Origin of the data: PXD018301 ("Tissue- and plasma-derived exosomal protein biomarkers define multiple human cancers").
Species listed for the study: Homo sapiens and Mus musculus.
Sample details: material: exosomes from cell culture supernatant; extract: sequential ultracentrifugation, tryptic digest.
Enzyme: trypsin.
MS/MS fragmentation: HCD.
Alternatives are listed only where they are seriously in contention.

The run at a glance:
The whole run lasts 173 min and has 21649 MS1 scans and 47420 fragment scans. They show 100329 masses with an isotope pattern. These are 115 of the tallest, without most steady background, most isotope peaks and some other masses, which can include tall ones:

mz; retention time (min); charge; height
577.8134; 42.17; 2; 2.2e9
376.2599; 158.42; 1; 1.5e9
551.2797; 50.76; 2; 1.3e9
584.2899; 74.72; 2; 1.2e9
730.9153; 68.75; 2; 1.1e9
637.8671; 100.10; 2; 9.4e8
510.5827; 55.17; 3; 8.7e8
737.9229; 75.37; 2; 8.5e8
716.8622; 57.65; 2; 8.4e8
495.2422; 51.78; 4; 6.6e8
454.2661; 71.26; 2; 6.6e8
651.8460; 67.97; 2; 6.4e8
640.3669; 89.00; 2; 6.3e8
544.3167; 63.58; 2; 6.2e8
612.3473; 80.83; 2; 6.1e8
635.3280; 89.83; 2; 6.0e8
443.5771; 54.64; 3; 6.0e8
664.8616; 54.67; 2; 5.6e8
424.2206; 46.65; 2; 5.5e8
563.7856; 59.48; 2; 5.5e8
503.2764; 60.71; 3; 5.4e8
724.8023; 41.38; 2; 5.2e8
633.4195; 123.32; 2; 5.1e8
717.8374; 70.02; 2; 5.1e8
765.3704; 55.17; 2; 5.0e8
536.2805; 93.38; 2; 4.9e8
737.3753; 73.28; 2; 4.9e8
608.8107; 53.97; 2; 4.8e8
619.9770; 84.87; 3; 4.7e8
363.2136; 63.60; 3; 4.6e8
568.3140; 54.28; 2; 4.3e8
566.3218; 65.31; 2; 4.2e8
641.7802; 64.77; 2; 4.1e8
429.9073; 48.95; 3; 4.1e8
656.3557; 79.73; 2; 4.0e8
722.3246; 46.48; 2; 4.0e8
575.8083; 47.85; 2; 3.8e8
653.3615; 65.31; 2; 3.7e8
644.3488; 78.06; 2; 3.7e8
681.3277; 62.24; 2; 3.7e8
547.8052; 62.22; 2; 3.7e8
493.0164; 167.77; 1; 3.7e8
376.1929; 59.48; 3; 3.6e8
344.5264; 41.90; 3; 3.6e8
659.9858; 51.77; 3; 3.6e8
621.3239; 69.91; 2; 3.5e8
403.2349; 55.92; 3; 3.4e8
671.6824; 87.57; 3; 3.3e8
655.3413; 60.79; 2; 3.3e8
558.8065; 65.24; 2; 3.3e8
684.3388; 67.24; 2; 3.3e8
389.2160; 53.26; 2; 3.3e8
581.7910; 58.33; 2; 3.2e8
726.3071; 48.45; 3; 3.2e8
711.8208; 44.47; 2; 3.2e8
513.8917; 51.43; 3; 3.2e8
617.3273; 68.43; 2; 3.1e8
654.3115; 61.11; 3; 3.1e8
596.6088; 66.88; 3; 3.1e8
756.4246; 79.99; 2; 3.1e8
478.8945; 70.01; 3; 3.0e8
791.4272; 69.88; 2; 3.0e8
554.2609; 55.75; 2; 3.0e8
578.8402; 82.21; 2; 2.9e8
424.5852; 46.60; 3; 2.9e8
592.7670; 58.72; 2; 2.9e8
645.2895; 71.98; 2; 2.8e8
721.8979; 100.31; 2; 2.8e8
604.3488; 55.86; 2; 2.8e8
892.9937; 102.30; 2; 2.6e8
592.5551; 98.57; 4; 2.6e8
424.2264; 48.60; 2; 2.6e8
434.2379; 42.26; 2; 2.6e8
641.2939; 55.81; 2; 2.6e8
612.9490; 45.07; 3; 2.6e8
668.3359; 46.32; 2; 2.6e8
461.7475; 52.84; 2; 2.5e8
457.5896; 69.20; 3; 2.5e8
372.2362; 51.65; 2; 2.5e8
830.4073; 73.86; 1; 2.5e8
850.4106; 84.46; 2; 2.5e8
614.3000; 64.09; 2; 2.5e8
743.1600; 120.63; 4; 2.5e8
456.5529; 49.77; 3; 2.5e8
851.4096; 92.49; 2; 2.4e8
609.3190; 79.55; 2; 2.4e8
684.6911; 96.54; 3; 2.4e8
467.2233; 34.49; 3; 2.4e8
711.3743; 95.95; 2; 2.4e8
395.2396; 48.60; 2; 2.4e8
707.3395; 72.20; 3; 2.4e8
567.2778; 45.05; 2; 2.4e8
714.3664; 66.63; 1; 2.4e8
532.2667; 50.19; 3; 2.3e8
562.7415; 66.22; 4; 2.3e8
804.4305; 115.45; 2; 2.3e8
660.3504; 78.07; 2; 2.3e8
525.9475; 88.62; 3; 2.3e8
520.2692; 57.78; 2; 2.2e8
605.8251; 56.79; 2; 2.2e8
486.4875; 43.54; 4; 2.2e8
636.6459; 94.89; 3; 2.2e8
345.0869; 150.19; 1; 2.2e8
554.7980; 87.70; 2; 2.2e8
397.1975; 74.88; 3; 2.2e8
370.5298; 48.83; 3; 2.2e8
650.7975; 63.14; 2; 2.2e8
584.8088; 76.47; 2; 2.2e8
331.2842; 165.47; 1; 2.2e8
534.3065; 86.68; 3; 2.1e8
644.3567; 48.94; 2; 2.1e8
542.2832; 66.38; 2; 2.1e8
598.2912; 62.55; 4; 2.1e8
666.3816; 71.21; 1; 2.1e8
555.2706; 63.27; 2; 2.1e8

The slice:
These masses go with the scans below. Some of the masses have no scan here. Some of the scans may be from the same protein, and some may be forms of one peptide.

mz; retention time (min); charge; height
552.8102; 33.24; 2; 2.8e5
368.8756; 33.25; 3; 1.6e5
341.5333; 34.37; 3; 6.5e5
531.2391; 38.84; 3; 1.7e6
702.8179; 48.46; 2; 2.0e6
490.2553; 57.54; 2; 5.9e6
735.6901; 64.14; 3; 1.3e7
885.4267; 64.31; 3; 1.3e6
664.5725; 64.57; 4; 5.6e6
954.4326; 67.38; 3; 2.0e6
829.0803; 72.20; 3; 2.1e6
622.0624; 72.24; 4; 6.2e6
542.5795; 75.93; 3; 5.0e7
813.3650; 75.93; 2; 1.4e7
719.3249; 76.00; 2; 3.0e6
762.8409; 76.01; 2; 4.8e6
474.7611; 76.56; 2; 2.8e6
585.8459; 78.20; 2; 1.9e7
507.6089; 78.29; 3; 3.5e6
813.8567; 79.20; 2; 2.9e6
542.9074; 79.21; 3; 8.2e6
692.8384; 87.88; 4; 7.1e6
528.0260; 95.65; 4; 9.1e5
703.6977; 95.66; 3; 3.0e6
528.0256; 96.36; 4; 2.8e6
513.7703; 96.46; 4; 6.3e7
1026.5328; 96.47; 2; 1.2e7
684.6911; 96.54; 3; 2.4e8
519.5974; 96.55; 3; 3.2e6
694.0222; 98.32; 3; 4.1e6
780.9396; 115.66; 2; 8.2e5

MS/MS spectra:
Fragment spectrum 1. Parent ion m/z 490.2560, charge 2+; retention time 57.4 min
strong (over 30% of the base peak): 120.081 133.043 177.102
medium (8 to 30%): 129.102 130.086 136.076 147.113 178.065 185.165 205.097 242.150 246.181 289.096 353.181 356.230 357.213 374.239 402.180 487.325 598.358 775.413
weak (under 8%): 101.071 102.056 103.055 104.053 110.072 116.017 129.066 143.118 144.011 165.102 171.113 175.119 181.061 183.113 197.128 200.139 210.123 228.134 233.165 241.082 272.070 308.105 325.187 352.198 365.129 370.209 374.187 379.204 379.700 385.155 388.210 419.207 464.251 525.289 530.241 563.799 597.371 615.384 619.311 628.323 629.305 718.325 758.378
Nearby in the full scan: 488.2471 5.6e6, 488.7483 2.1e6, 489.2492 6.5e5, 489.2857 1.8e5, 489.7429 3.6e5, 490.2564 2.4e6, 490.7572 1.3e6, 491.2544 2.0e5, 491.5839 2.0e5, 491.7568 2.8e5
Interpretation: GFC[+57.0215]QIQVK (secure)
Annotation: 101.071 -> Q immonium | 120.081 -> F immonium | 129.102 -> y1-H2O | 130.086 -> y1-NH3 | 133.043 -> C(cam) immonium | 147.113 -> y1 | 177.102 -> a2 | 200.139 -> internal-QV-CO | 205.097 -> b2 | 228.134 -> internal-QV | 242.150 -> internal-QI | 246.181 -> y2 | 289.096 -> internal-C[+57.0215]Q | 308.105 -> internal-FC[+57.0215] | 356.230 -> y3-H2O | 357.213 -> y3-NH3 | 365.129 -> b3 | 370.209 -> internal-QIQ | 374.239 -> y3 | 379.700 -> y6-NH3++ | 388.210 -> y6++ | 402.180 -> internal-C[+57.0215]QI | 487.325 -> y4 | 530.241 -> internal-C[+57.0215]QIQ | 598.358 -> y5-NH3 | 615.384 -> y5 | 775.413 -> y6

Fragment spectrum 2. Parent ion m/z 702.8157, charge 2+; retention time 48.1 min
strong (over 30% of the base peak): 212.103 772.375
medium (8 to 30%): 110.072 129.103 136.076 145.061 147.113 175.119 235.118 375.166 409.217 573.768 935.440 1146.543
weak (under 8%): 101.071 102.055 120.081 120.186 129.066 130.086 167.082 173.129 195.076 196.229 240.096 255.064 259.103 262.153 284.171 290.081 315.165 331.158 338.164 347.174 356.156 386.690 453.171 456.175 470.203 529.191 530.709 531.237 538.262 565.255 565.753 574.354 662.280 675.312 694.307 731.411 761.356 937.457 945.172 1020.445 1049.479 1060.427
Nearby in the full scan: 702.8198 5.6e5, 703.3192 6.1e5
Interpretation: SGNPNYPHEFSR (secure)
Annotation: 102.055 -> E immonium | 110.072 -> H immonium | 120.081 -> F immonium | 136.076 -> Y immonium | 145.061 -> b2 | 175.119 -> y1 | 212.103 -> internal-NP | 235.118 -> internal-PH | 259.103 -> b3 | 262.153 -> y2 | 356.156 -> b4 | 375.166 -> internal-PNY | 386.690 -> y6++ | 409.217 -> y3 | 453.171 -> b5-NH3 | 470.203 -> b5 | 538.262 -> y4 | 565.255 -> y9-NH3++ | 565.753 -> y9-NH3++ isotope | 573.768 -> y9++ | 675.312 -> y5 | 694.307 -> p-NH3++ | 772.375 -> y6 | 935.440 -> y7 | 1049.479 -> y8 | 1146.543 -> y9

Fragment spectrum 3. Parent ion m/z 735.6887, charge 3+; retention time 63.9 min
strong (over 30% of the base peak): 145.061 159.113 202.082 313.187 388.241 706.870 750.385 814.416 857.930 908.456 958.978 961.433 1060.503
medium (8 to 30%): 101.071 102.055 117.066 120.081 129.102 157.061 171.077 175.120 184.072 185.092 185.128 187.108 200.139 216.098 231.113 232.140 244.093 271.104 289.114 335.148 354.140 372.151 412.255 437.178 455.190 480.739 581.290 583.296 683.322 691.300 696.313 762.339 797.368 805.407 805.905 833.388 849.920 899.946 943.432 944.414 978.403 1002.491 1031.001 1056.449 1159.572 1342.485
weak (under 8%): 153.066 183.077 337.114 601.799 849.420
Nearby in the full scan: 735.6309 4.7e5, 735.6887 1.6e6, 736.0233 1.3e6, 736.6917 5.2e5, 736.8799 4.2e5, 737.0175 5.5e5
Interpretation: SGGSTTSQSPLLETC[+57.0215]VPDRGR (secure)
Annotation: 101.071 -> Q immonium | 102.055 -> E immonium | 117.066 -> a2 | 145.061 -> b2 | 175.120 -> y1 | 184.072 -> b3-H2O | 185.092 -> internal-SP | 202.082 -> b3 | 216.098 -> internal-SQ | 232.140 -> y2 | 271.104 -> b4-H2O | 289.114 -> b4 | 372.151 -> b5-H2O | 388.241 -> y3 | 480.739 -> y8++ | 583.296 -> y5-NH3 | 601.799 -> y10++ | 706.870 -> y12++ | 750.385 -> y13++ | 805.407 -> y14-H2O++ | 805.905 -> y14-NH3++ | 814.416 -> y14++ | 849.420 -> y15-NH3++ | 849.920 -> y15-NH3++ isotope | 857.930 -> y15++ | 899.946 -> y16-NH3++ | 908.456 -> y16++ | 943.432 -> y8-NH3 | 958.978 -> y17++ | 1002.491 -> y18++ | 1031.001 -> y19++

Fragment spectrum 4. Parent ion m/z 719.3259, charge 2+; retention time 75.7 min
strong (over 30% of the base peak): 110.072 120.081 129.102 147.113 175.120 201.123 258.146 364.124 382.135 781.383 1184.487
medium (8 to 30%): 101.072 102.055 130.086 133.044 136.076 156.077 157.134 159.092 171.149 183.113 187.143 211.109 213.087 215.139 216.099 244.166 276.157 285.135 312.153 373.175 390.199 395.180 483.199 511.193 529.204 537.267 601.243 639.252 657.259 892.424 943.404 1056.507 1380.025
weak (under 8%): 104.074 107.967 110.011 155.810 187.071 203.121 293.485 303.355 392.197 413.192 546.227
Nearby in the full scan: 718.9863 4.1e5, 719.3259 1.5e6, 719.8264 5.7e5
Interpretation: EDHFQPFFNEK (secure)
Annotation: 101.072 -> Q immonium | 102.055 -> a1 | 110.072 -> H immonium | 120.081 -> F immonium | 129.102 -> y1-H2O | 130.086 -> y1-NH3 | 147.113 -> y1 | 258.146 -> y2-H2O | 276.157 -> y2 | 285.135 -> internal-HF | 364.124 -> b3-H2O | 373.175 -> y3-NH3 | 382.135 -> b3 | 390.199 -> y3 | 392.197 -> internal-PFF | 413.192 -> internal-HFQ | 511.193 -> b4-H2O | 529.204 -> b4 | 537.267 -> y4 | 639.252 -> b5-H2O | 657.259 -> b5 | 781.383 -> y6 | 892.424 -> y7-NH3 | 1056.507 -> y8

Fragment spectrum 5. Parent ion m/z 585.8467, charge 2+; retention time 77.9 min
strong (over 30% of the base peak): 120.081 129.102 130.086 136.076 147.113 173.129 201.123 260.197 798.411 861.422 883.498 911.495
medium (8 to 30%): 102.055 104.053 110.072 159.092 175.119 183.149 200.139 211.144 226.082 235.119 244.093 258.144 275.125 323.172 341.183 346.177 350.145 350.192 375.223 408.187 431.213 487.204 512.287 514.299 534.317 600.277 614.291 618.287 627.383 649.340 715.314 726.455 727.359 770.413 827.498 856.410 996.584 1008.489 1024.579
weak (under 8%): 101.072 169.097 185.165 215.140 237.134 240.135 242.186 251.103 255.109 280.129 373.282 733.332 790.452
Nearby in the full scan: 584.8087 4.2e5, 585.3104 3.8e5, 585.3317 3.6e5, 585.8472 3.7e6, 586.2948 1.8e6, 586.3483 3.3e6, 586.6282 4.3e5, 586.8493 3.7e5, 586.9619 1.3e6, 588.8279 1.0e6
Interpretation: NLDRDIALLK (secure)
Annotation: 129.102 -> y1-H2O | 130.086 -> y1-NH3 | 147.113 -> y1 | 200.139 -> a2 | 242.186 -> y2-H2O | 260.197 -> y2 | 373.282 -> y3 | 614.291 -> b5 | 770.413 -> a7 | 798.411 -> b7 | 883.498 -> a8 | 911.495 -> b8 | 996.584 -> a9 | 1024.579 -> b9

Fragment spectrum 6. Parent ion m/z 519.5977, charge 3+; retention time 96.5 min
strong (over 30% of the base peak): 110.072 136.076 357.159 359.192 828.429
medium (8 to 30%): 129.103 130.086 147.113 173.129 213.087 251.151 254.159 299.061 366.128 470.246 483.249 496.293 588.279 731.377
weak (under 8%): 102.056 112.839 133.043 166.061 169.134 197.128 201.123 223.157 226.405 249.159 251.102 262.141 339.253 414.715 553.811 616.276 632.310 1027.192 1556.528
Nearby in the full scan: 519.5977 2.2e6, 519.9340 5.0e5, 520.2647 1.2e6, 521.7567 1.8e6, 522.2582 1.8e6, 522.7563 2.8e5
Interpretation: LSDYIHPVC[+57.0215]LPDK (secure)
Annotation: 110.072 -> H immonium | 129.103 -> y1-H2O | 130.086 -> y1-NH3 | 133.043 -> C(cam) immonium | 136.076 -> Y immonium | 147.113 -> y1 | 169.134 -> internal-PV-CO | 173.129 -> a2 | 197.128 -> internal-PV | 201.123 -> b2 | 213.087 -> internal-PD | 223.157 -> internal-IH-CO | 251.151 -> internal-IH | 262.141 -> y2 | 357.159 -> internal-PVC[+57.0215] | 359.192 -> y3 | 366.128 -> internal-SDY | 414.715 -> y7++ | 470.246 -> internal-PVC[+57.0215]L | 483.249 -> y8++ | 632.310 -> y5 | 731.377 -> y6 | 828.429 -> y7

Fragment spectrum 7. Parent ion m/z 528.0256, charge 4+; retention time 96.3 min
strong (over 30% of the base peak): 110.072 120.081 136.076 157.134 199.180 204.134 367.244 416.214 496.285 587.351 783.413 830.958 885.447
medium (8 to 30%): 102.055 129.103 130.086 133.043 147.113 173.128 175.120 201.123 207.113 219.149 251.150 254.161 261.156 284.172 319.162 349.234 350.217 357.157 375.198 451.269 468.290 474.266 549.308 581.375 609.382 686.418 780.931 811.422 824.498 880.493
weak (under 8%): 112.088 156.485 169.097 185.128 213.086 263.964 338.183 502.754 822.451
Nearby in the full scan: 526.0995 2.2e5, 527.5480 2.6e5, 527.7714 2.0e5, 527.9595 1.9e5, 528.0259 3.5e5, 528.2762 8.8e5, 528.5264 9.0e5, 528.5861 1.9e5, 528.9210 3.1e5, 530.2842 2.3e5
Interpretation: RPIELSDYIHPVC[+57.0215]LPD[+57.0215]K (favoured)
Annotation: 102.055 -> E immonium | 110.072 -> H immonium | 112.088 -> R-NH3 immonium | 129.103 -> y1-H2O | 130.086 -> y1-NH3 | 133.043 -> C(cam) immonium | 136.076 -> Y immonium | 147.113 -> y1 | 173.128 -> internal-LS-CO | 175.120 -> b3-H2O++ | 201.123 -> internal-LS | 251.150 -> internal-IH | 254.161 -> b2 | 319.162 -> y2 | 349.234 -> b3-H2O | 350.217 -> b3-NH3 | 357.157 -> internal-PVC[+57.0215] | 367.244 -> b3 | 416.214 -> y3 | 468.290 -> a4 | 474.266 -> b12+++ | 496.285 -> b4 | 502.754 -> y8-H2O++ | 581.375 -> a5 | 609.382 -> b5 | 811.422 -> b7 | 885.447 -> y7

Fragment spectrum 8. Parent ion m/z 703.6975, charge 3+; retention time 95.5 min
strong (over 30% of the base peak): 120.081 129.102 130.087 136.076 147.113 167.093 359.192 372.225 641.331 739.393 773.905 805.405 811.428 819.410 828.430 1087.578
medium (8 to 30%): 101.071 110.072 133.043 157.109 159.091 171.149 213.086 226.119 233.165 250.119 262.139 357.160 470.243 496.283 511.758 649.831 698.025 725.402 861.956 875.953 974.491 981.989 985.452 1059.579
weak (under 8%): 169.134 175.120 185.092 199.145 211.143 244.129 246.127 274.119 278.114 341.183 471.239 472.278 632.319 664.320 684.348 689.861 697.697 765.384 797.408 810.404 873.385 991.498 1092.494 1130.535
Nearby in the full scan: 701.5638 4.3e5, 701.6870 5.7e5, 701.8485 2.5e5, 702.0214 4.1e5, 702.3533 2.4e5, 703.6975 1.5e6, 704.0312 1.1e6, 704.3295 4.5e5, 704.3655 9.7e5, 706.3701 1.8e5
Against scan 6, the neutral mass is about 552.30 Da heavier. The peaks in common include that scan's y1, y2, y3 and y7.
Interpretation: RPIELSDYIH[+57.0215]PVC[+57.0215]LPDK (probable)
Annotation: 110.072 -> H immonium | 129.102 -> y1-H2O | 130.087 -> y1-NH3 | 133.043 -> C(cam) immonium | 136.076 -> Y immonium | 147.113 -> y1 | 175.120 -> b3-H2O++ | 185.092 -> internal-PD-CO | 211.143 -> internal-PI | 213.086 -> internal-PD | 244.129 -> y2-H2O | 246.127 -> internal-C[+57.0215]L-CO | 262.139 -> y2 | 274.119 -> internal-C[+57.0215]L | 341.183 -> y3-H2O | 357.160 -> internal-PVC[+57.0215] | 359.192 -> y3 | 470.243 -> internal-PVC[+57.0215]L | 472.278 -> y4 | 496.283 -> b4 | 511.758 -> y8++ | 641.331 -> b10++ | 649.831 -> y10++ | 689.861 -> b11++ | 697.697 -> p-H2O+++ | 698.025 -> p-NH3+++ | 739.393 -> b12++ | 811.428 -> b7 | 819.410 -> b13++ | 828.430 -> y7 | 875.953 -> b14++ | 974.491 -> b8 | 981.989 -> b16++ | 1059.579 -> a9 | 1087.578 -> b9

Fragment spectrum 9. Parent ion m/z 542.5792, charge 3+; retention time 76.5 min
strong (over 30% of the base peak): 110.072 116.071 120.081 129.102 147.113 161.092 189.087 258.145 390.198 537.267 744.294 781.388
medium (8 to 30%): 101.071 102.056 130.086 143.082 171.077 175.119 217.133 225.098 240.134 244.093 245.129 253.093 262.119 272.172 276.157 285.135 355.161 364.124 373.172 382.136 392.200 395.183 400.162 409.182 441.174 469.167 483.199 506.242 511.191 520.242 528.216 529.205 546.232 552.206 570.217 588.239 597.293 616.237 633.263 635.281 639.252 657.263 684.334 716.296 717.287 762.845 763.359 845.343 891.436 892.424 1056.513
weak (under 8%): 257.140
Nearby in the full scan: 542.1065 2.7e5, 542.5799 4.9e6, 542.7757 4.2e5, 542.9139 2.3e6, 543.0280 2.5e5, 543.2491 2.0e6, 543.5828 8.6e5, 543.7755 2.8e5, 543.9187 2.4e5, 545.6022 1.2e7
Relative to scan 4, this peptide measures about 188.08 Da heavier. Recurring here: that scan's y1, y2, y3, y4, y6 and y8. Shifted by that mass: scan 4's b3 to 570.217 (b5 here), b4 to 717.287 (b6 here), b5 to 845.343 (b7 here).
Interpretation: TSEDHFQPFFNEK (secure)
Annotation: 101.071 -> Q immonium | 102.056 -> E immonium | 110.072 -> H immonium | 120.081 -> F immonium | 129.102 -> y1-H2O | 130.086 -> y1-NH3 | 147.113 -> y1 | 161.092 -> a2 | 171.077 -> b2-H2O | 189.087 -> b2 | 217.133 -> internal-PF-CO | 225.098 -> internal-DH-CO | 244.093 -> internal-NE | 245.129 -> internal-PF | 253.093 -> internal-DH | 257.140 -> internal-HF-CO | 258.145 -> y2-H2O | 262.119 -> internal-FN | 276.157 -> y2 | 285.135 -> internal-HF | 364.124 -> internal-EDH-H2O | 373.172 -> y3-NH3 | 382.136 -> internal-EDH | 390.198 -> y3 | 392.200 -> internal-PFF | 400.162 -> internal-DHF | 469.167 -> internal-SEDH | 506.242 -> internal-PFFN | 520.242 -> y4-NH3 | 529.205 -> internal-EDHF | 537.267 -> y4 | 552.206 -> b5-H2O | 570.217 -> b5 | 597.293 -> y9++ | 635.281 -> internal-PFFNE | 684.334 -> y5 | 717.287 -> b6 | 762.845 -> y12++ | 781.388 -> y6 | 845.343 -> b7 | 891.436 -> y7-H2O | 892.424 -> y7-NH3 | 1056.513 -> y8

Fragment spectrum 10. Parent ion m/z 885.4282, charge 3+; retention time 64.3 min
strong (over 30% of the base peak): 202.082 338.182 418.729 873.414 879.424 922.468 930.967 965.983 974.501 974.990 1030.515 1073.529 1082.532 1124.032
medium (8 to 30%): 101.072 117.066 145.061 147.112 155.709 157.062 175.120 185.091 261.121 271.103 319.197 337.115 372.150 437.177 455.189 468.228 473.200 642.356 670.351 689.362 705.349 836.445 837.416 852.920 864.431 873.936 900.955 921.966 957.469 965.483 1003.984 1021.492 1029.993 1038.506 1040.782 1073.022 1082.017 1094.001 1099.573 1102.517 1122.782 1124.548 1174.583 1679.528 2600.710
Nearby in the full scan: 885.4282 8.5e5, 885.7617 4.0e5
Interpretation: SGGSTTSQSPLLETC[+57.0215]VPDRGREYR with an M+1 precursor (probable)
Annotation: 101.072 -> Q immonium | 117.066 -> a2 | 145.061 -> b2 | 175.120 -> y1 | 185.091 -> internal-SP | 202.082 -> b3 | 271.103 -> b4-H2O | 338.182 -> y2 | 372.150 -> b5-H2O | 418.729 -> y6++ | 473.200 -> b6-H2O | 836.445 -> y6 | 873.936 -> y14-NH3++ | 879.424 -> p-NH3+++ | 921.966 -> y15-H2O++ | 922.468 -> y15-NH3++ | 930.967 -> y15++ | 965.483 -> y16-H2O++ | 965.983 -> y16-NH3++ | 974.501 -> y16++ | 1029.993 -> y17-NH3++ | 1030.515 -> y8-H2O | 1038.506 -> y17++ | 1073.022 -> y18-H2O++ | 1073.529 -> y18-NH3++ | 1082.017 -> y18++ | 1124.032 -> y19-NH3++ | 1174.583 -> y20-NH3++

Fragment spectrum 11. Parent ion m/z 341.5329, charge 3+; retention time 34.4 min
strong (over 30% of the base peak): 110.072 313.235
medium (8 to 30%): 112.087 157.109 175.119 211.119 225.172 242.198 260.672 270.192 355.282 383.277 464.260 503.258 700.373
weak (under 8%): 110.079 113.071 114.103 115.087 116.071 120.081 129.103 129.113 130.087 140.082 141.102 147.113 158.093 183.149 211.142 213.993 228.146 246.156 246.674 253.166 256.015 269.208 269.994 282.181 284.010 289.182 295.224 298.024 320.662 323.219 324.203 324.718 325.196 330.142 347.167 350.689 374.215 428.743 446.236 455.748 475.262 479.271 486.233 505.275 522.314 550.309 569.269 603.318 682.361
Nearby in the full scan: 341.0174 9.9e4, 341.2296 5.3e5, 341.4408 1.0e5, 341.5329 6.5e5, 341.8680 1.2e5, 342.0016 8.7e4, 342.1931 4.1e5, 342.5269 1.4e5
Interpretation: RLLHGVGDR (secure)
Annotation: 110.072 -> H immonium | 112.087 -> R-NH3 immonium | 129.113 -> a1 | 157.109 -> y1-H2O | 158.093 -> y1-NH3 | 175.119 -> y1 | 242.198 -> a2 | 253.166 -> b2-NH3 | 260.672 -> b4++ | 270.192 -> b2 | 289.182 -> b5++ | 320.662 -> y6++ | 330.142 -> y3-NH3 | 347.167 -> y3 | 355.282 -> a3 | 383.277 -> b3 | 446.236 -> y4 | 486.233 -> y5-NH3 | 503.258 -> y5

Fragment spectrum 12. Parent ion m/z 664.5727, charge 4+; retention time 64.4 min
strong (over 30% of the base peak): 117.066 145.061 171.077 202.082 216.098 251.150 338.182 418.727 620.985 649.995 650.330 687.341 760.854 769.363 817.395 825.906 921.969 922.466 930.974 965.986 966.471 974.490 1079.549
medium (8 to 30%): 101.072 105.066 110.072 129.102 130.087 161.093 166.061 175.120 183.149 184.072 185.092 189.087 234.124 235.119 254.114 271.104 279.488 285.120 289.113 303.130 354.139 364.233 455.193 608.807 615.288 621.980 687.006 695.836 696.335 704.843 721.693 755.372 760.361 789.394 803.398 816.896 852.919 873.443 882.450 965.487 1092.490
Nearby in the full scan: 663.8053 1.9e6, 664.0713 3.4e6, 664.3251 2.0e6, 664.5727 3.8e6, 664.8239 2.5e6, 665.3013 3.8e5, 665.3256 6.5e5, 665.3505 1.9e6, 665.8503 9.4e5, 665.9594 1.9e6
Interpretation: SGGSTTSQSPLLETC[+57.0215]VPDRGREYR with an M+2 precursor (secure)
Annotation: 101.072 -> Q immonium | 117.066 -> a2 | 145.061 -> b2 | 161.093 -> internal-ST-CO | 171.077 -> internal-ST-H2O | 175.120 -> y1 | 184.072 -> b3-H2O | 185.092 -> internal-SP | 189.087 -> internal-ST | 202.082 -> b3 | 216.098 -> internal-SQ | 271.104 -> b4-H2O | 279.488 -> y6+++ | 285.120 -> internal-SQS-H2O | 289.113 -> b4 | 303.130 -> internal-SQS | 338.182 -> y2 | 418.727 -> y6++ | 620.985 -> y15+++ | 649.995 -> y16+++ | 650.330 -> y16+++ isotope | 695.836 -> y11-H2O++ | 696.335 -> y11-NH3++ | 704.843 -> y11++ | 721.693 -> y18+++ | 755.372 -> y19+++ | 760.361 -> y12-H2O++ | 760.854 -> y12-NH3++ | 769.363 -> y12++ | 816.896 -> y13-H2O++ | 817.395 -> y13-NH3++ | 825.906 -> y13++ | 873.443 -> y14-H2O++ | 882.450 -> y14++ | 921.969 -> y15-H2O++ | 922.466 -> y15-NH3++ | 930.974 -> y15++ | 965.487 -> y16-H2O++ | 965.986 -> y16-H2O++ isotope | 974.490 -> y16++

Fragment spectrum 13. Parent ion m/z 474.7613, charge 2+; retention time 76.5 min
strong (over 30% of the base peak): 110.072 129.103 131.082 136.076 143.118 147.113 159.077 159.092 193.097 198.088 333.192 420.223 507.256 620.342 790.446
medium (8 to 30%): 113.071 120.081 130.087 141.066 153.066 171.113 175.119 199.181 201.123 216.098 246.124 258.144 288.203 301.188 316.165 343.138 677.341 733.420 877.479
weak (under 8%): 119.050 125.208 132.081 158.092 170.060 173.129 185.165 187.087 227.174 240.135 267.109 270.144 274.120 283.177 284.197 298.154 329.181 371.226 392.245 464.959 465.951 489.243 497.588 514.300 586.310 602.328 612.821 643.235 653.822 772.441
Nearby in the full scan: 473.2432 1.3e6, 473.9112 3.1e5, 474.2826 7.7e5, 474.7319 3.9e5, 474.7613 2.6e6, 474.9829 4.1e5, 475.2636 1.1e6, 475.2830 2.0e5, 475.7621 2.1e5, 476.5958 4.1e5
Interpretation: no peptide assigned

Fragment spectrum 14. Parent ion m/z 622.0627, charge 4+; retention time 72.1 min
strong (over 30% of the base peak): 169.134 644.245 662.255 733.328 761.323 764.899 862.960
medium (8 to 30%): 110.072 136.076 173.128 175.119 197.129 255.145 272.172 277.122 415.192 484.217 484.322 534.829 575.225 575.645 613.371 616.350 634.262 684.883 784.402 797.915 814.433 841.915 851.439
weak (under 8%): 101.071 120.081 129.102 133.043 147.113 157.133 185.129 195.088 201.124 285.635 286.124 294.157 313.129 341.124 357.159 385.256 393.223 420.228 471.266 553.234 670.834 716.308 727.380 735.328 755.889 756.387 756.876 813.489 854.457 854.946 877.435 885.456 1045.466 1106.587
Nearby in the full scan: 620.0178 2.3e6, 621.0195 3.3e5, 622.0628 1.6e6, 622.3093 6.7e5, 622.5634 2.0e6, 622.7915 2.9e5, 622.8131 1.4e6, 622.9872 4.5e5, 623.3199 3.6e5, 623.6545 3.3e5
Interpretation: REEC[+57.0215]SVPVC[+57.0215]GQDRVTVEVIPR (secure)
Annotation: 101.071 -> Q immonium | 133.043 -> C(cam) immonium | 169.134 -> internal-VP-CO | 173.128 -> internal-VT-CO | 175.119 -> y1 | 197.129 -> internal-VP | 201.124 -> internal-VT | 255.145 -> y2-NH3 | 272.172 -> y2 | 357.159 -> internal-PVC[+57.0215] | 385.256 -> y3 | 415.192 -> b3 | 484.322 -> y4 | 534.829 -> y9++ | 575.225 -> b4 | 575.645 -> y15+++ | 613.371 -> y5 | 634.262 -> a5 | 644.245 -> b5-H2O | 662.255 -> b5 | 684.883 -> y12++ | 733.328 -> a6 | 755.889 -> y13-H2O++ | 756.387 -> y13-NH3++ | 761.323 -> b6 | 764.899 -> y13++ | 813.489 -> y7 | 814.433 -> y14++ | 862.960 -> y15++

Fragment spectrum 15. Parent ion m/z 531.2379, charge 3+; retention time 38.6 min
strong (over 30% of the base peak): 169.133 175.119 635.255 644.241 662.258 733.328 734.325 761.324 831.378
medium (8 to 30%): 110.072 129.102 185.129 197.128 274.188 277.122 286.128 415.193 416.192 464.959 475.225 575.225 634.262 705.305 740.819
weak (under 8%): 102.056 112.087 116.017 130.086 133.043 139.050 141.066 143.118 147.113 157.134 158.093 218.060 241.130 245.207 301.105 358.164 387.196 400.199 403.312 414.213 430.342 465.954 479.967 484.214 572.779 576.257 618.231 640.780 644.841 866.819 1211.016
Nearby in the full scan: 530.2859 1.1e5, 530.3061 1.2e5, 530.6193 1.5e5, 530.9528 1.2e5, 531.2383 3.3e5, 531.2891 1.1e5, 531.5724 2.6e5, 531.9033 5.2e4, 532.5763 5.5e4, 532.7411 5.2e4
Against scan 14, the neutral mass is about 893.53 Da lighter. Recurring here: that scan's b3, b4, b5, b6 and y1. Shifted by that mass, divided by the ion's charge: scan 14's y15++ to 416.192 (y7++ here).
Interpretation: REEC[+57.0215]SVPVC[+57.0215]GQDR (secure)
Annotation: 102.056 -> E immonium | 112.087 -> R-NH3 immonium | 133.043 -> C(cam) immonium | 158.093 -> y1-NH3 | 169.133 -> internal-VP-CO | 175.119 -> y1 | 197.128 -> internal-VP | 218.060 -> internal-C[+57.0215]G | 387.196 -> a3 | 415.193 -> b3 | 416.192 -> y7++ | 475.225 -> y4 | 575.225 -> b4 | 618.231 -> y5-NH3 | 634.262 -> a5 | 635.255 -> y5 | 644.241 -> b5-H2O | 662.258 -> b5 | 733.328 -> a6 | 734.325 -> y6 | 761.324 -> b6 | 831.378 -> y7

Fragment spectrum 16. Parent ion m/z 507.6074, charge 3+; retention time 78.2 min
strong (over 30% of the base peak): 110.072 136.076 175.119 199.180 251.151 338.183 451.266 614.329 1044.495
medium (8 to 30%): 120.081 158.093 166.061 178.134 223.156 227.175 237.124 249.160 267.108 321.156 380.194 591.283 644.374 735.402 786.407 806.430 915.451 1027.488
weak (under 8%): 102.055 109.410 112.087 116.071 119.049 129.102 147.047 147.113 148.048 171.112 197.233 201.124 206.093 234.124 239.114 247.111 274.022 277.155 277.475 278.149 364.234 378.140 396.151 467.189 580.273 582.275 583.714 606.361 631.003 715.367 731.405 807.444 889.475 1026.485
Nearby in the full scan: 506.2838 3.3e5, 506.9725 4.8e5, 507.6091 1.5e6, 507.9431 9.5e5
Interpretation: LLLHEEATYIYR (secure)
Annotation: 102.055 -> E immonium | 110.072 -> H immonium | 112.087 -> R-NH3 immonium | 136.076 -> Y immonium | 158.093 -> y1-NH3 | 175.119 -> y1 | 199.180 -> a2 | 223.156 -> internal-LH-CO | 227.175 -> b2 | 239.114 -> internal-HE-CO | 249.160 -> internal-YI-CO | 251.151 -> internal-LH | 267.108 -> internal-HE | 277.155 -> internal-YI | 321.156 -> y2-NH3 | 338.183 -> y2 | 364.234 -> internal-LLH | 378.140 -> internal-HEE-H2O | 380.194 -> internal-LHE | 396.151 -> internal-HEE | 451.266 -> y3 | 467.189 -> internal-HEEA | 582.275 -> y9-H2O++ | 591.283 -> y9++ | 606.361 -> b5 | 614.329 -> y4 | 715.367 -> y5 | 735.402 -> b6 | 786.407 -> y6 | 806.430 -> b7 | 889.475 -> b8-H2O | 915.451 -> y7 | 1026.485 -> y8-H2O | 1027.488 -> y8-H2O isotope | 1044.495 -> y8

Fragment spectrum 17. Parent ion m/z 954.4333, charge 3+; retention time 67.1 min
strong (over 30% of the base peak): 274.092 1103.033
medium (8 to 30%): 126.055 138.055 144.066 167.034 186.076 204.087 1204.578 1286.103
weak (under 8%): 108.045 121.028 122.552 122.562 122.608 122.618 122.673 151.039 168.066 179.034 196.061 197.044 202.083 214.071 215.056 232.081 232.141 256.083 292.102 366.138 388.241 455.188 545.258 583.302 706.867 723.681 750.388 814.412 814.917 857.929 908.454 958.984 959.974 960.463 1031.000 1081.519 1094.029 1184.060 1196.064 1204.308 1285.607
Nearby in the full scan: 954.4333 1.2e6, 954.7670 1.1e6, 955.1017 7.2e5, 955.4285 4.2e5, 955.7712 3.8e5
Interpretation: SGGSTTSQSPLLETC[+57.0215]VPDRGR plus O-linked sugar of composition HexNAc1Hex1NeuAc1 (+656.228 Da), site not determined (probable)
Annotation: 138.055 -> ox HexNAc fragment | 144.066 -> ox HexNAc fragment | 168.066 -> ox HexNAc-2H2O | 186.076 -> ox HexNAc-H2O | 202.083 -> b3 | 204.087 -> ox HexNAc | 232.141 -> y2 | 274.092 -> ox NeuAc-H2O | 292.102 -> ox NeuAc | 366.138 -> ox HexHexNAc | 388.241 -> y3 | 545.258 -> y9++ | 583.302 -> y5-NH3 | 706.867 -> y12++ | 750.388 -> y13++ | 814.412 -> y14++ | 814.917 -> y14++ isotope | 857.929 -> y15++ | 908.454 -> y16++ | 958.984 -> y17++ | 960.463 -> y8 | 1031.000 -> y19++ | 1103.033 -> Y0++ | 1204.578 -> Y1++

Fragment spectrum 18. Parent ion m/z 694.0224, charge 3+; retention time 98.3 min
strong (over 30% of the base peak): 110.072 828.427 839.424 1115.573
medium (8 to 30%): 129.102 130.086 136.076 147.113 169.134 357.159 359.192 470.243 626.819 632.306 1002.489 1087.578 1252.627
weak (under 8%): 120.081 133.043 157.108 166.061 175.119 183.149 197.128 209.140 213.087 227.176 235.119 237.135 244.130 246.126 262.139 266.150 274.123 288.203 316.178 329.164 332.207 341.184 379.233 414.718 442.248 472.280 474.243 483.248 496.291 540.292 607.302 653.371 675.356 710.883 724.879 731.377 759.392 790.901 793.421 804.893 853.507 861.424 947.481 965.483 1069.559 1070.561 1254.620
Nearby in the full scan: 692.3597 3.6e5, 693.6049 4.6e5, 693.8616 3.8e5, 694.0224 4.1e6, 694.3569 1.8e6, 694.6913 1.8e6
Relative to scan 8, the neutral mass is about 29.03 Da lighter. The peaks in common include scan 8's b4, y1, y2, y3, y4 and y7. Shifted by that mass, divided by the ion's charge: that scan's b10++ to 626.819, b12++ to 724.879, b13++ to 804.893.
Interpretation: RPIELS[+27.9949]DYIHPVC[+57.0215]LPDK (probable)
Annotation: 110.072 -> H immonium | 129.102 -> y1-H2O | 130.086 -> y1-NH3 | 133.043 -> C(cam) immonium | 136.076 -> Y immonium | 147.113 -> y1 | 169.134 -> internal-PV-CO | 175.119 -> b3-H2O++ | 197.128 -> internal-PV | 213.087 -> internal-PD | 235.119 -> internal-HP | 237.135 -> b2-NH3 | 244.130 -> y2-H2O | 246.126 -> internal-C[+57.0215]L-CO | 262.139 -> y2 | 274.123 -> internal-C[+57.0215]L | 341.184 -> y3-H2O | 357.159 -> internal-PVC[+57.0215] | 359.192 -> y3 | 414.718 -> y7++ | 470.243 -> internal-PVC[+57.0215]L | 472.280 -> y4 | 474.243 -> y8-H2O++ | 483.248 -> y8++ | 496.291 -> b4 | 626.819 -> b10++ | 632.306 -> y5 | 724.879 -> b12++ | 731.377 -> y6 | 804.893 -> b13++ | 828.427 -> y7 | 839.424 -> b7 | 947.481 -> y8-H2O | 965.483 -> y8 | 1002.489 -> b8 | 1087.578 -> a9 | 1115.573 -> b9 | 1252.627 -> b10

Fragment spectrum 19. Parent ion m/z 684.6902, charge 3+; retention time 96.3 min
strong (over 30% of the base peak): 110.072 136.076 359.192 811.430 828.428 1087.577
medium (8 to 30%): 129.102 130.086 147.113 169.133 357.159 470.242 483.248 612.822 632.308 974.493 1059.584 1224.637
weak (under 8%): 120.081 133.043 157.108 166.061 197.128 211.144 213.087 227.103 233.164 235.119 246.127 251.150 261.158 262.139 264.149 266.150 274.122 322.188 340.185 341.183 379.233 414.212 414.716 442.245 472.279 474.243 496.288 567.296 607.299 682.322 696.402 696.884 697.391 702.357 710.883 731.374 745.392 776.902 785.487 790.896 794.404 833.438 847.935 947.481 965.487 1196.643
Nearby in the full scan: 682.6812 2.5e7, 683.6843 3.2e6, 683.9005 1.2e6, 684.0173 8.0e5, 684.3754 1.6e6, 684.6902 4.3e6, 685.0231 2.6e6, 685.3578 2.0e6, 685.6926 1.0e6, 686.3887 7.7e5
Against scan 8, this peptide measures about 57.02 Da lighter. The peaks in common include that scan's b7, b8, b9, y1, y2, y3, y4 and y7. Shifted by that mass, divided by the ion's charge: that scan's b10++ to 612.822, b12++ to 710.883, b13++ to 790.896, y8++ to 483.248.
Interpretation: RPIELSDYIHPVC[+57.0215]LPDK (secure)
Annotation: 110.072 -> H immonium | 129.102 -> y1-H2O | 130.086 -> y1-NH3 | 133.043 -> C(cam) immonium | 136.076 -> Y immonium | 147.113 -> y1 | 169.133 -> internal-PV-CO | 197.128 -> internal-PV | 211.144 -> internal-PI | 213.087 -> internal-PD | 235.119 -> internal-HP | 246.127 -> internal-C[+57.0215]L-CO | 251.150 -> internal-IH | 262.139 -> y2 | 274.122 -> internal-C[+57.0215]L | 340.185 -> internal-PIE | 341.183 -> y3-H2O | 357.159 -> internal-PVC[+57.0215] | 359.192 -> y3 | 414.212 -> internal-YIH | 414.716 -> y7++ | 470.242 -> internal-PVC[+57.0215]L | 472.279 -> y4 | 474.243 -> y8-H2O++ | 483.248 -> y8++ | 496.288 -> b4 | 567.296 -> internal-PVC[+57.0215]LP | 612.822 -> b10++ | 632.308 -> y5 | 682.322 -> internal-PVC[+57.0215]LPD | 696.402 -> b6 | 710.883 -> b12++ | 731.374 -> y6 | 790.896 -> b13++ | 794.404 -> b7-NH3 | 811.430 -> b7 | 828.428 -> y7 | 947.481 -> y8-H2O | 965.487 -> y8 | 974.493 -> b8 | 1059.584 -> a9 | 1087.577 -> b9 | 1196.643 -> a10 | 1224.637 -> b10

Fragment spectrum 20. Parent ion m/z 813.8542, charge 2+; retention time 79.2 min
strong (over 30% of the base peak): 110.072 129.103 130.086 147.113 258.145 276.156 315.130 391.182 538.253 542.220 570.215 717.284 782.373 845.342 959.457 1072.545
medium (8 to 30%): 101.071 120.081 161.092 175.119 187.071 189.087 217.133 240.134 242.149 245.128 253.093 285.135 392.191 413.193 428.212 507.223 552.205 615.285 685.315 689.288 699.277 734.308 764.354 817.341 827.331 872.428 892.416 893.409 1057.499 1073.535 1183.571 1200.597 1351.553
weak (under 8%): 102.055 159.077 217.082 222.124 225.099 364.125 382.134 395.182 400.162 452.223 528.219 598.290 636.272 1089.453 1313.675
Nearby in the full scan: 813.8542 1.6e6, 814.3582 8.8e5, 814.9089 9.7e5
Compared with scan 9, this peptide measures about 0.98 Da heavier. Shared peaks include scan 9's b2, b5, b6, b7, y1 and y2. Moved by the same mass: that scan's y3 to 391.182, y4 to 538.253, y5 to 685.315, y6 to 782.373, y8 to 1057.499.
Interpretation: TSEDHFQPFFN[+0.9840]EK (secure)
Annotation: 101.071 -> Q immonium | 102.055 -> E immonium | 110.072 -> H immonium | 120.081 -> F immonium | 129.103 -> y1-H2O | 130.086 -> y1-NH3 | 147.113 -> y1 | 161.092 -> a2 | 189.087 -> b2 | 217.082 -> internal-SE | 217.133 -> internal-PF-CO | 225.099 -> internal-DH-CO | 245.128 -> internal-PF | 253.093 -> internal-DH | 258.145 -> y2-H2O | 276.156 -> y2 | 285.135 -> internal-HF | 364.125 -> internal-EDH-H2O | 382.134 -> internal-EDH | 391.182 -> y3 | 400.162 -> internal-DHF | 413.193 -> internal-HFQ | 507.223 -> internal-PFFN[+0.9840] | 528.219 -> internal-DHFQ | 538.253 -> y4 | 542.220 -> a5 | 552.205 -> b5-H2O | 570.215 -> b5 | 685.315 -> y5 | 689.288 -> a6 | 699.277 -> b6-H2O | 717.284 -> b6 | 764.354 -> y6-H2O | 782.373 -> y6 | 827.331 -> b7-H2O | 845.342 -> b7 | 892.416 -> y7-H2O | 893.409 -> y7-NH3 | 1057.499 -> y8 | 1089.453 -> b9 | 1351.553 -> b11

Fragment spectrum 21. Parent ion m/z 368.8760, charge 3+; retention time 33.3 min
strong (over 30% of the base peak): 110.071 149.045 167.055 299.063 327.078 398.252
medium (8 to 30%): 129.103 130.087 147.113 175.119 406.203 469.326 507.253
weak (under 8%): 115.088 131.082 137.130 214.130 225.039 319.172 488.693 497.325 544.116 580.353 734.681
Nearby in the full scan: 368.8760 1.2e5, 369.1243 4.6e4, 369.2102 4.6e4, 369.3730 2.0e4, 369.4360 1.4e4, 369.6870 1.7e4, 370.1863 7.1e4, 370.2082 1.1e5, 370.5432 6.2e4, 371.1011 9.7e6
Interpretation: GRLAVTTSGSR (secure)
Annotation: 175.119 -> y1 | 214.130 -> b2 | 319.172 -> y3 | 398.252 -> b4 | 406.203 -> y4 | 469.326 -> a5 | 497.325 -> b5 | 507.253 -> y5 | 580.353 -> b6-H2O

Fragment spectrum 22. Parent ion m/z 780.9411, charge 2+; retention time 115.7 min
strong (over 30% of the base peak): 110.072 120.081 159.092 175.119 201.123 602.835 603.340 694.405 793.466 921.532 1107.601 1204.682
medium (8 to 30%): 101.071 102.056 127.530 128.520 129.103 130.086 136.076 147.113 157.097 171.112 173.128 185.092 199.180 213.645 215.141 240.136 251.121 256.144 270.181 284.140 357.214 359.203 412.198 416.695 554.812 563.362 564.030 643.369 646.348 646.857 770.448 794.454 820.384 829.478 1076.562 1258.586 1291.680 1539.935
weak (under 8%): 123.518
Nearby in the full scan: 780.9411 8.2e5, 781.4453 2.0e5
Interpretation: VGLSPWQVMLFRK (secure)
Annotation: 101.071 -> Q immonium | 120.081 -> F immonium | 129.103 -> a2 | 130.086 -> y1-NH3 | 147.113 -> y1 | 157.097 -> b2 | 159.092 -> W immonium | 171.112 -> internal-GL | 173.128 -> internal-LS-CO | 185.092 -> internal-SP | 201.123 -> internal-LS | 256.144 -> internal-PW-CO | 270.181 -> b3 | 284.140 -> internal-PW | 357.214 -> b4 | 412.198 -> internal-PWQ | 563.362 -> y4 | 602.835 -> y9++ | 603.340 -> y9++ isotope | 646.348 -> y10++ | 694.405 -> y5 | 793.466 -> y6 | 921.532 -> y7 | 1107.601 -> y8 | 1204.682 -> y9 | 1291.680 -> y10

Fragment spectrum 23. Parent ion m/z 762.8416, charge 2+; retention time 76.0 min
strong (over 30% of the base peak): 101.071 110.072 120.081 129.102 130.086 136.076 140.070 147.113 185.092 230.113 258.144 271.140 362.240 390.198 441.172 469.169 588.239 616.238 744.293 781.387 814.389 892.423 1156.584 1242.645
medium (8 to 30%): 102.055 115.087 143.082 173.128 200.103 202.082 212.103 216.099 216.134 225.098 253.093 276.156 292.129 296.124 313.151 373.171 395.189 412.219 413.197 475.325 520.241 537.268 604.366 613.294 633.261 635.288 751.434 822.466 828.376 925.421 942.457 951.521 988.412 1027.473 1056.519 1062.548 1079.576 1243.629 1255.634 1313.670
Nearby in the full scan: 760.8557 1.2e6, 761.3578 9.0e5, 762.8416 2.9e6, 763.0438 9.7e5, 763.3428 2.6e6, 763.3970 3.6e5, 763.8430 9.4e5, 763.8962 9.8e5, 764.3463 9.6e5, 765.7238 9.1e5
Compared with scan 4, the neutral mass is about 87.03 Da heavier. The two peak together, so the shorter may have broken off the longer in the ion source. Recurring here: that scan's y1, y2, y3, y4, y6 and y8. Shifted by that mass: that scan's b3 to 469.169 (b4 here), b4 to 616.238 (b5 here), b5 to 744.293 (b6 here).
Interpretation: SEDHFQPFFNEK (secure)
Annotation: 101.071 -> Q immonium | 102.055 -> E immonium | 110.072 -> H immonium | 120.081 -> F immonium | 129.102 -> y1-H2O | 130.086 -> y1-NH3 | 147.113 -> y1 | 258.144 -> y2-H2O | 276.156 -> y2 | 373.171 -> y3-NH3 | 390.198 -> y3 | 441.172 -> a4 | 469.169 -> b4 | 520.241 -> y4-NH3 | 537.268 -> y4 | 588.239 -> a5 | 616.238 -> b5 | 635.288 -> internal-PFFNE | 744.293 -> b6 | 781.387 -> y6 | 892.423 -> y7-NH3 | 988.412 -> b8 | 1056.519 -> y8

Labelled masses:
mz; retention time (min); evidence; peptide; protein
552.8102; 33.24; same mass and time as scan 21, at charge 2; GRLAVTTSGSR; F2 of Bos taurus, a contaminant
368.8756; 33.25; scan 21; GRLAVTTSGSR; F2 of Bos taurus, a contaminant
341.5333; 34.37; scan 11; RLLHGVGDR; Tg
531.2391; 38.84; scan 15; REEC[+57.0215]SVPVC[+57.0215]GQDR; F2 of Bos taurus, a contaminant
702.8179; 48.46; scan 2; SGNPNYPHEFSR; Tg
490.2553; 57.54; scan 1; GFC[+57.0215]QIQVK; Tg
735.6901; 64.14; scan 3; SGGSTTSQSPLLETC[+57.0215]VPDRGR; F2 of Bos taurus, a contaminant
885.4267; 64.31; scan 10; SGGSTTSQSPLLETC[+57.0215]VPDRGREYR with an M+1 precursor; F2 of Bos taurus, a contaminant
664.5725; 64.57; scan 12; SGGSTTSQSPLLETC[+57.0215]VPDRGREYR with an M+2 precursor; F2 of Bos taurus, a contaminant
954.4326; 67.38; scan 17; SGGSTTSQSPLLETC[+57.0215]VPDRGR and O-linked sugar of composition HexNAc1Hex1NeuAc1 (+656.228 Da), position not fixed by the fragments; F2 of Bos taurus, a contaminant
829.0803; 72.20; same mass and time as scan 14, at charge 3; REEC[+57.0215]SVPVC[+57.0215]GQDRVTVEVIPR; F2 of Bos taurus, a contaminant
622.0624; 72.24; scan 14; REEC[+57.0215]SVPVC[+57.0215]GQDRVTVEVIPR; F2 of Bos taurus, a contaminant
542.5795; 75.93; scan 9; TSEDHFQPFFNEK; F2 of Bos taurus, a contaminant
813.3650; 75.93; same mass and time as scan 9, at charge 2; TSEDHFQPFFNEK; F2 of Bos taurus, a contaminant
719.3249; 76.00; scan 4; EDHFQPFFNEK; F2 of Bos taurus, a contaminant
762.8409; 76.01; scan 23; SEDHFQPFFNEK; F2 of Bos taurus, a contaminant
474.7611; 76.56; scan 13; not assigned; -
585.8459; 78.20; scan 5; NLDRDIALLK; F2 of Bos taurus, a contaminant
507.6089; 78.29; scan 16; LLLHEEATYIYR; Tg
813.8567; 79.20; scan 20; TSEDHFQPFFN[+0.9840]EK; F2 of Bos taurus, a contaminant
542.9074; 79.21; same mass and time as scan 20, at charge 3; TSEDHFQPFFN[+0.9840]EK; F2 of Bos taurus, a contaminant
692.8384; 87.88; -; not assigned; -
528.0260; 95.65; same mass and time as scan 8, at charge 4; RPIELSDYIH[+57.0215]PVC[+57.0215]LPDK; F2 of Bos taurus, a contaminant
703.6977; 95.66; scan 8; RPIELSDYIH[+57.0215]PVC[+57.0215]LPDK; F2 of Bos taurus, a contaminant
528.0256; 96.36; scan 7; RPIELSDYIHPVC[+57.0215]LPD[+57.0215]K (uncertain); F2 of Bos taurus, a contaminant, if the peptide is right
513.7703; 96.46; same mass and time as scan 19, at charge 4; RPIELSDYIHPVC[+57.0215]LPDK; F2 of Bos taurus, a contaminant
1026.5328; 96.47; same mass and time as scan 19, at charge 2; RPIELSDYIHPVC[+57.0215]LPDK; F2 of Bos taurus, a contaminant
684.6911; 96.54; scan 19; RPIELSDYIHPVC[+57.0215]LPDK; F2 of Bos taurus, a contaminant
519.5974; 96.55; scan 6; LSDYIHPVC[+57.0215]LPDK; F2 of Bos taurus, a contaminant
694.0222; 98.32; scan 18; RPIELS[+27.9949]DYIHPVC[+57.0215]LPDK; F2 of Bos taurus, a contaminant
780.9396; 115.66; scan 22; VGLSPWQVMLFRK; F2 of Bos taurus, a contaminant

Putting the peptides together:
- Scans 1, 2, 11 and 16: 4 peptides of Thyroglobulin (Tg, O08710, Mus musculus). These scans cover residues 171-179, 1329-1336, 2172-2183 and 2664-2675 of its 2766 residues.
- Scans 3, 4, 5, 6, 8, 9, 10, 12, 14, 15, 17, 18, 19, 20, 21, 22 and 23: 12 peptides of Prothrombin (F2, P00735, Bos taurus), a common contaminant. These scans cover residues 179-234, 318-330, 375-387, 461-470 and 473-489 of its 625 residues. Scan 7 may belong here too.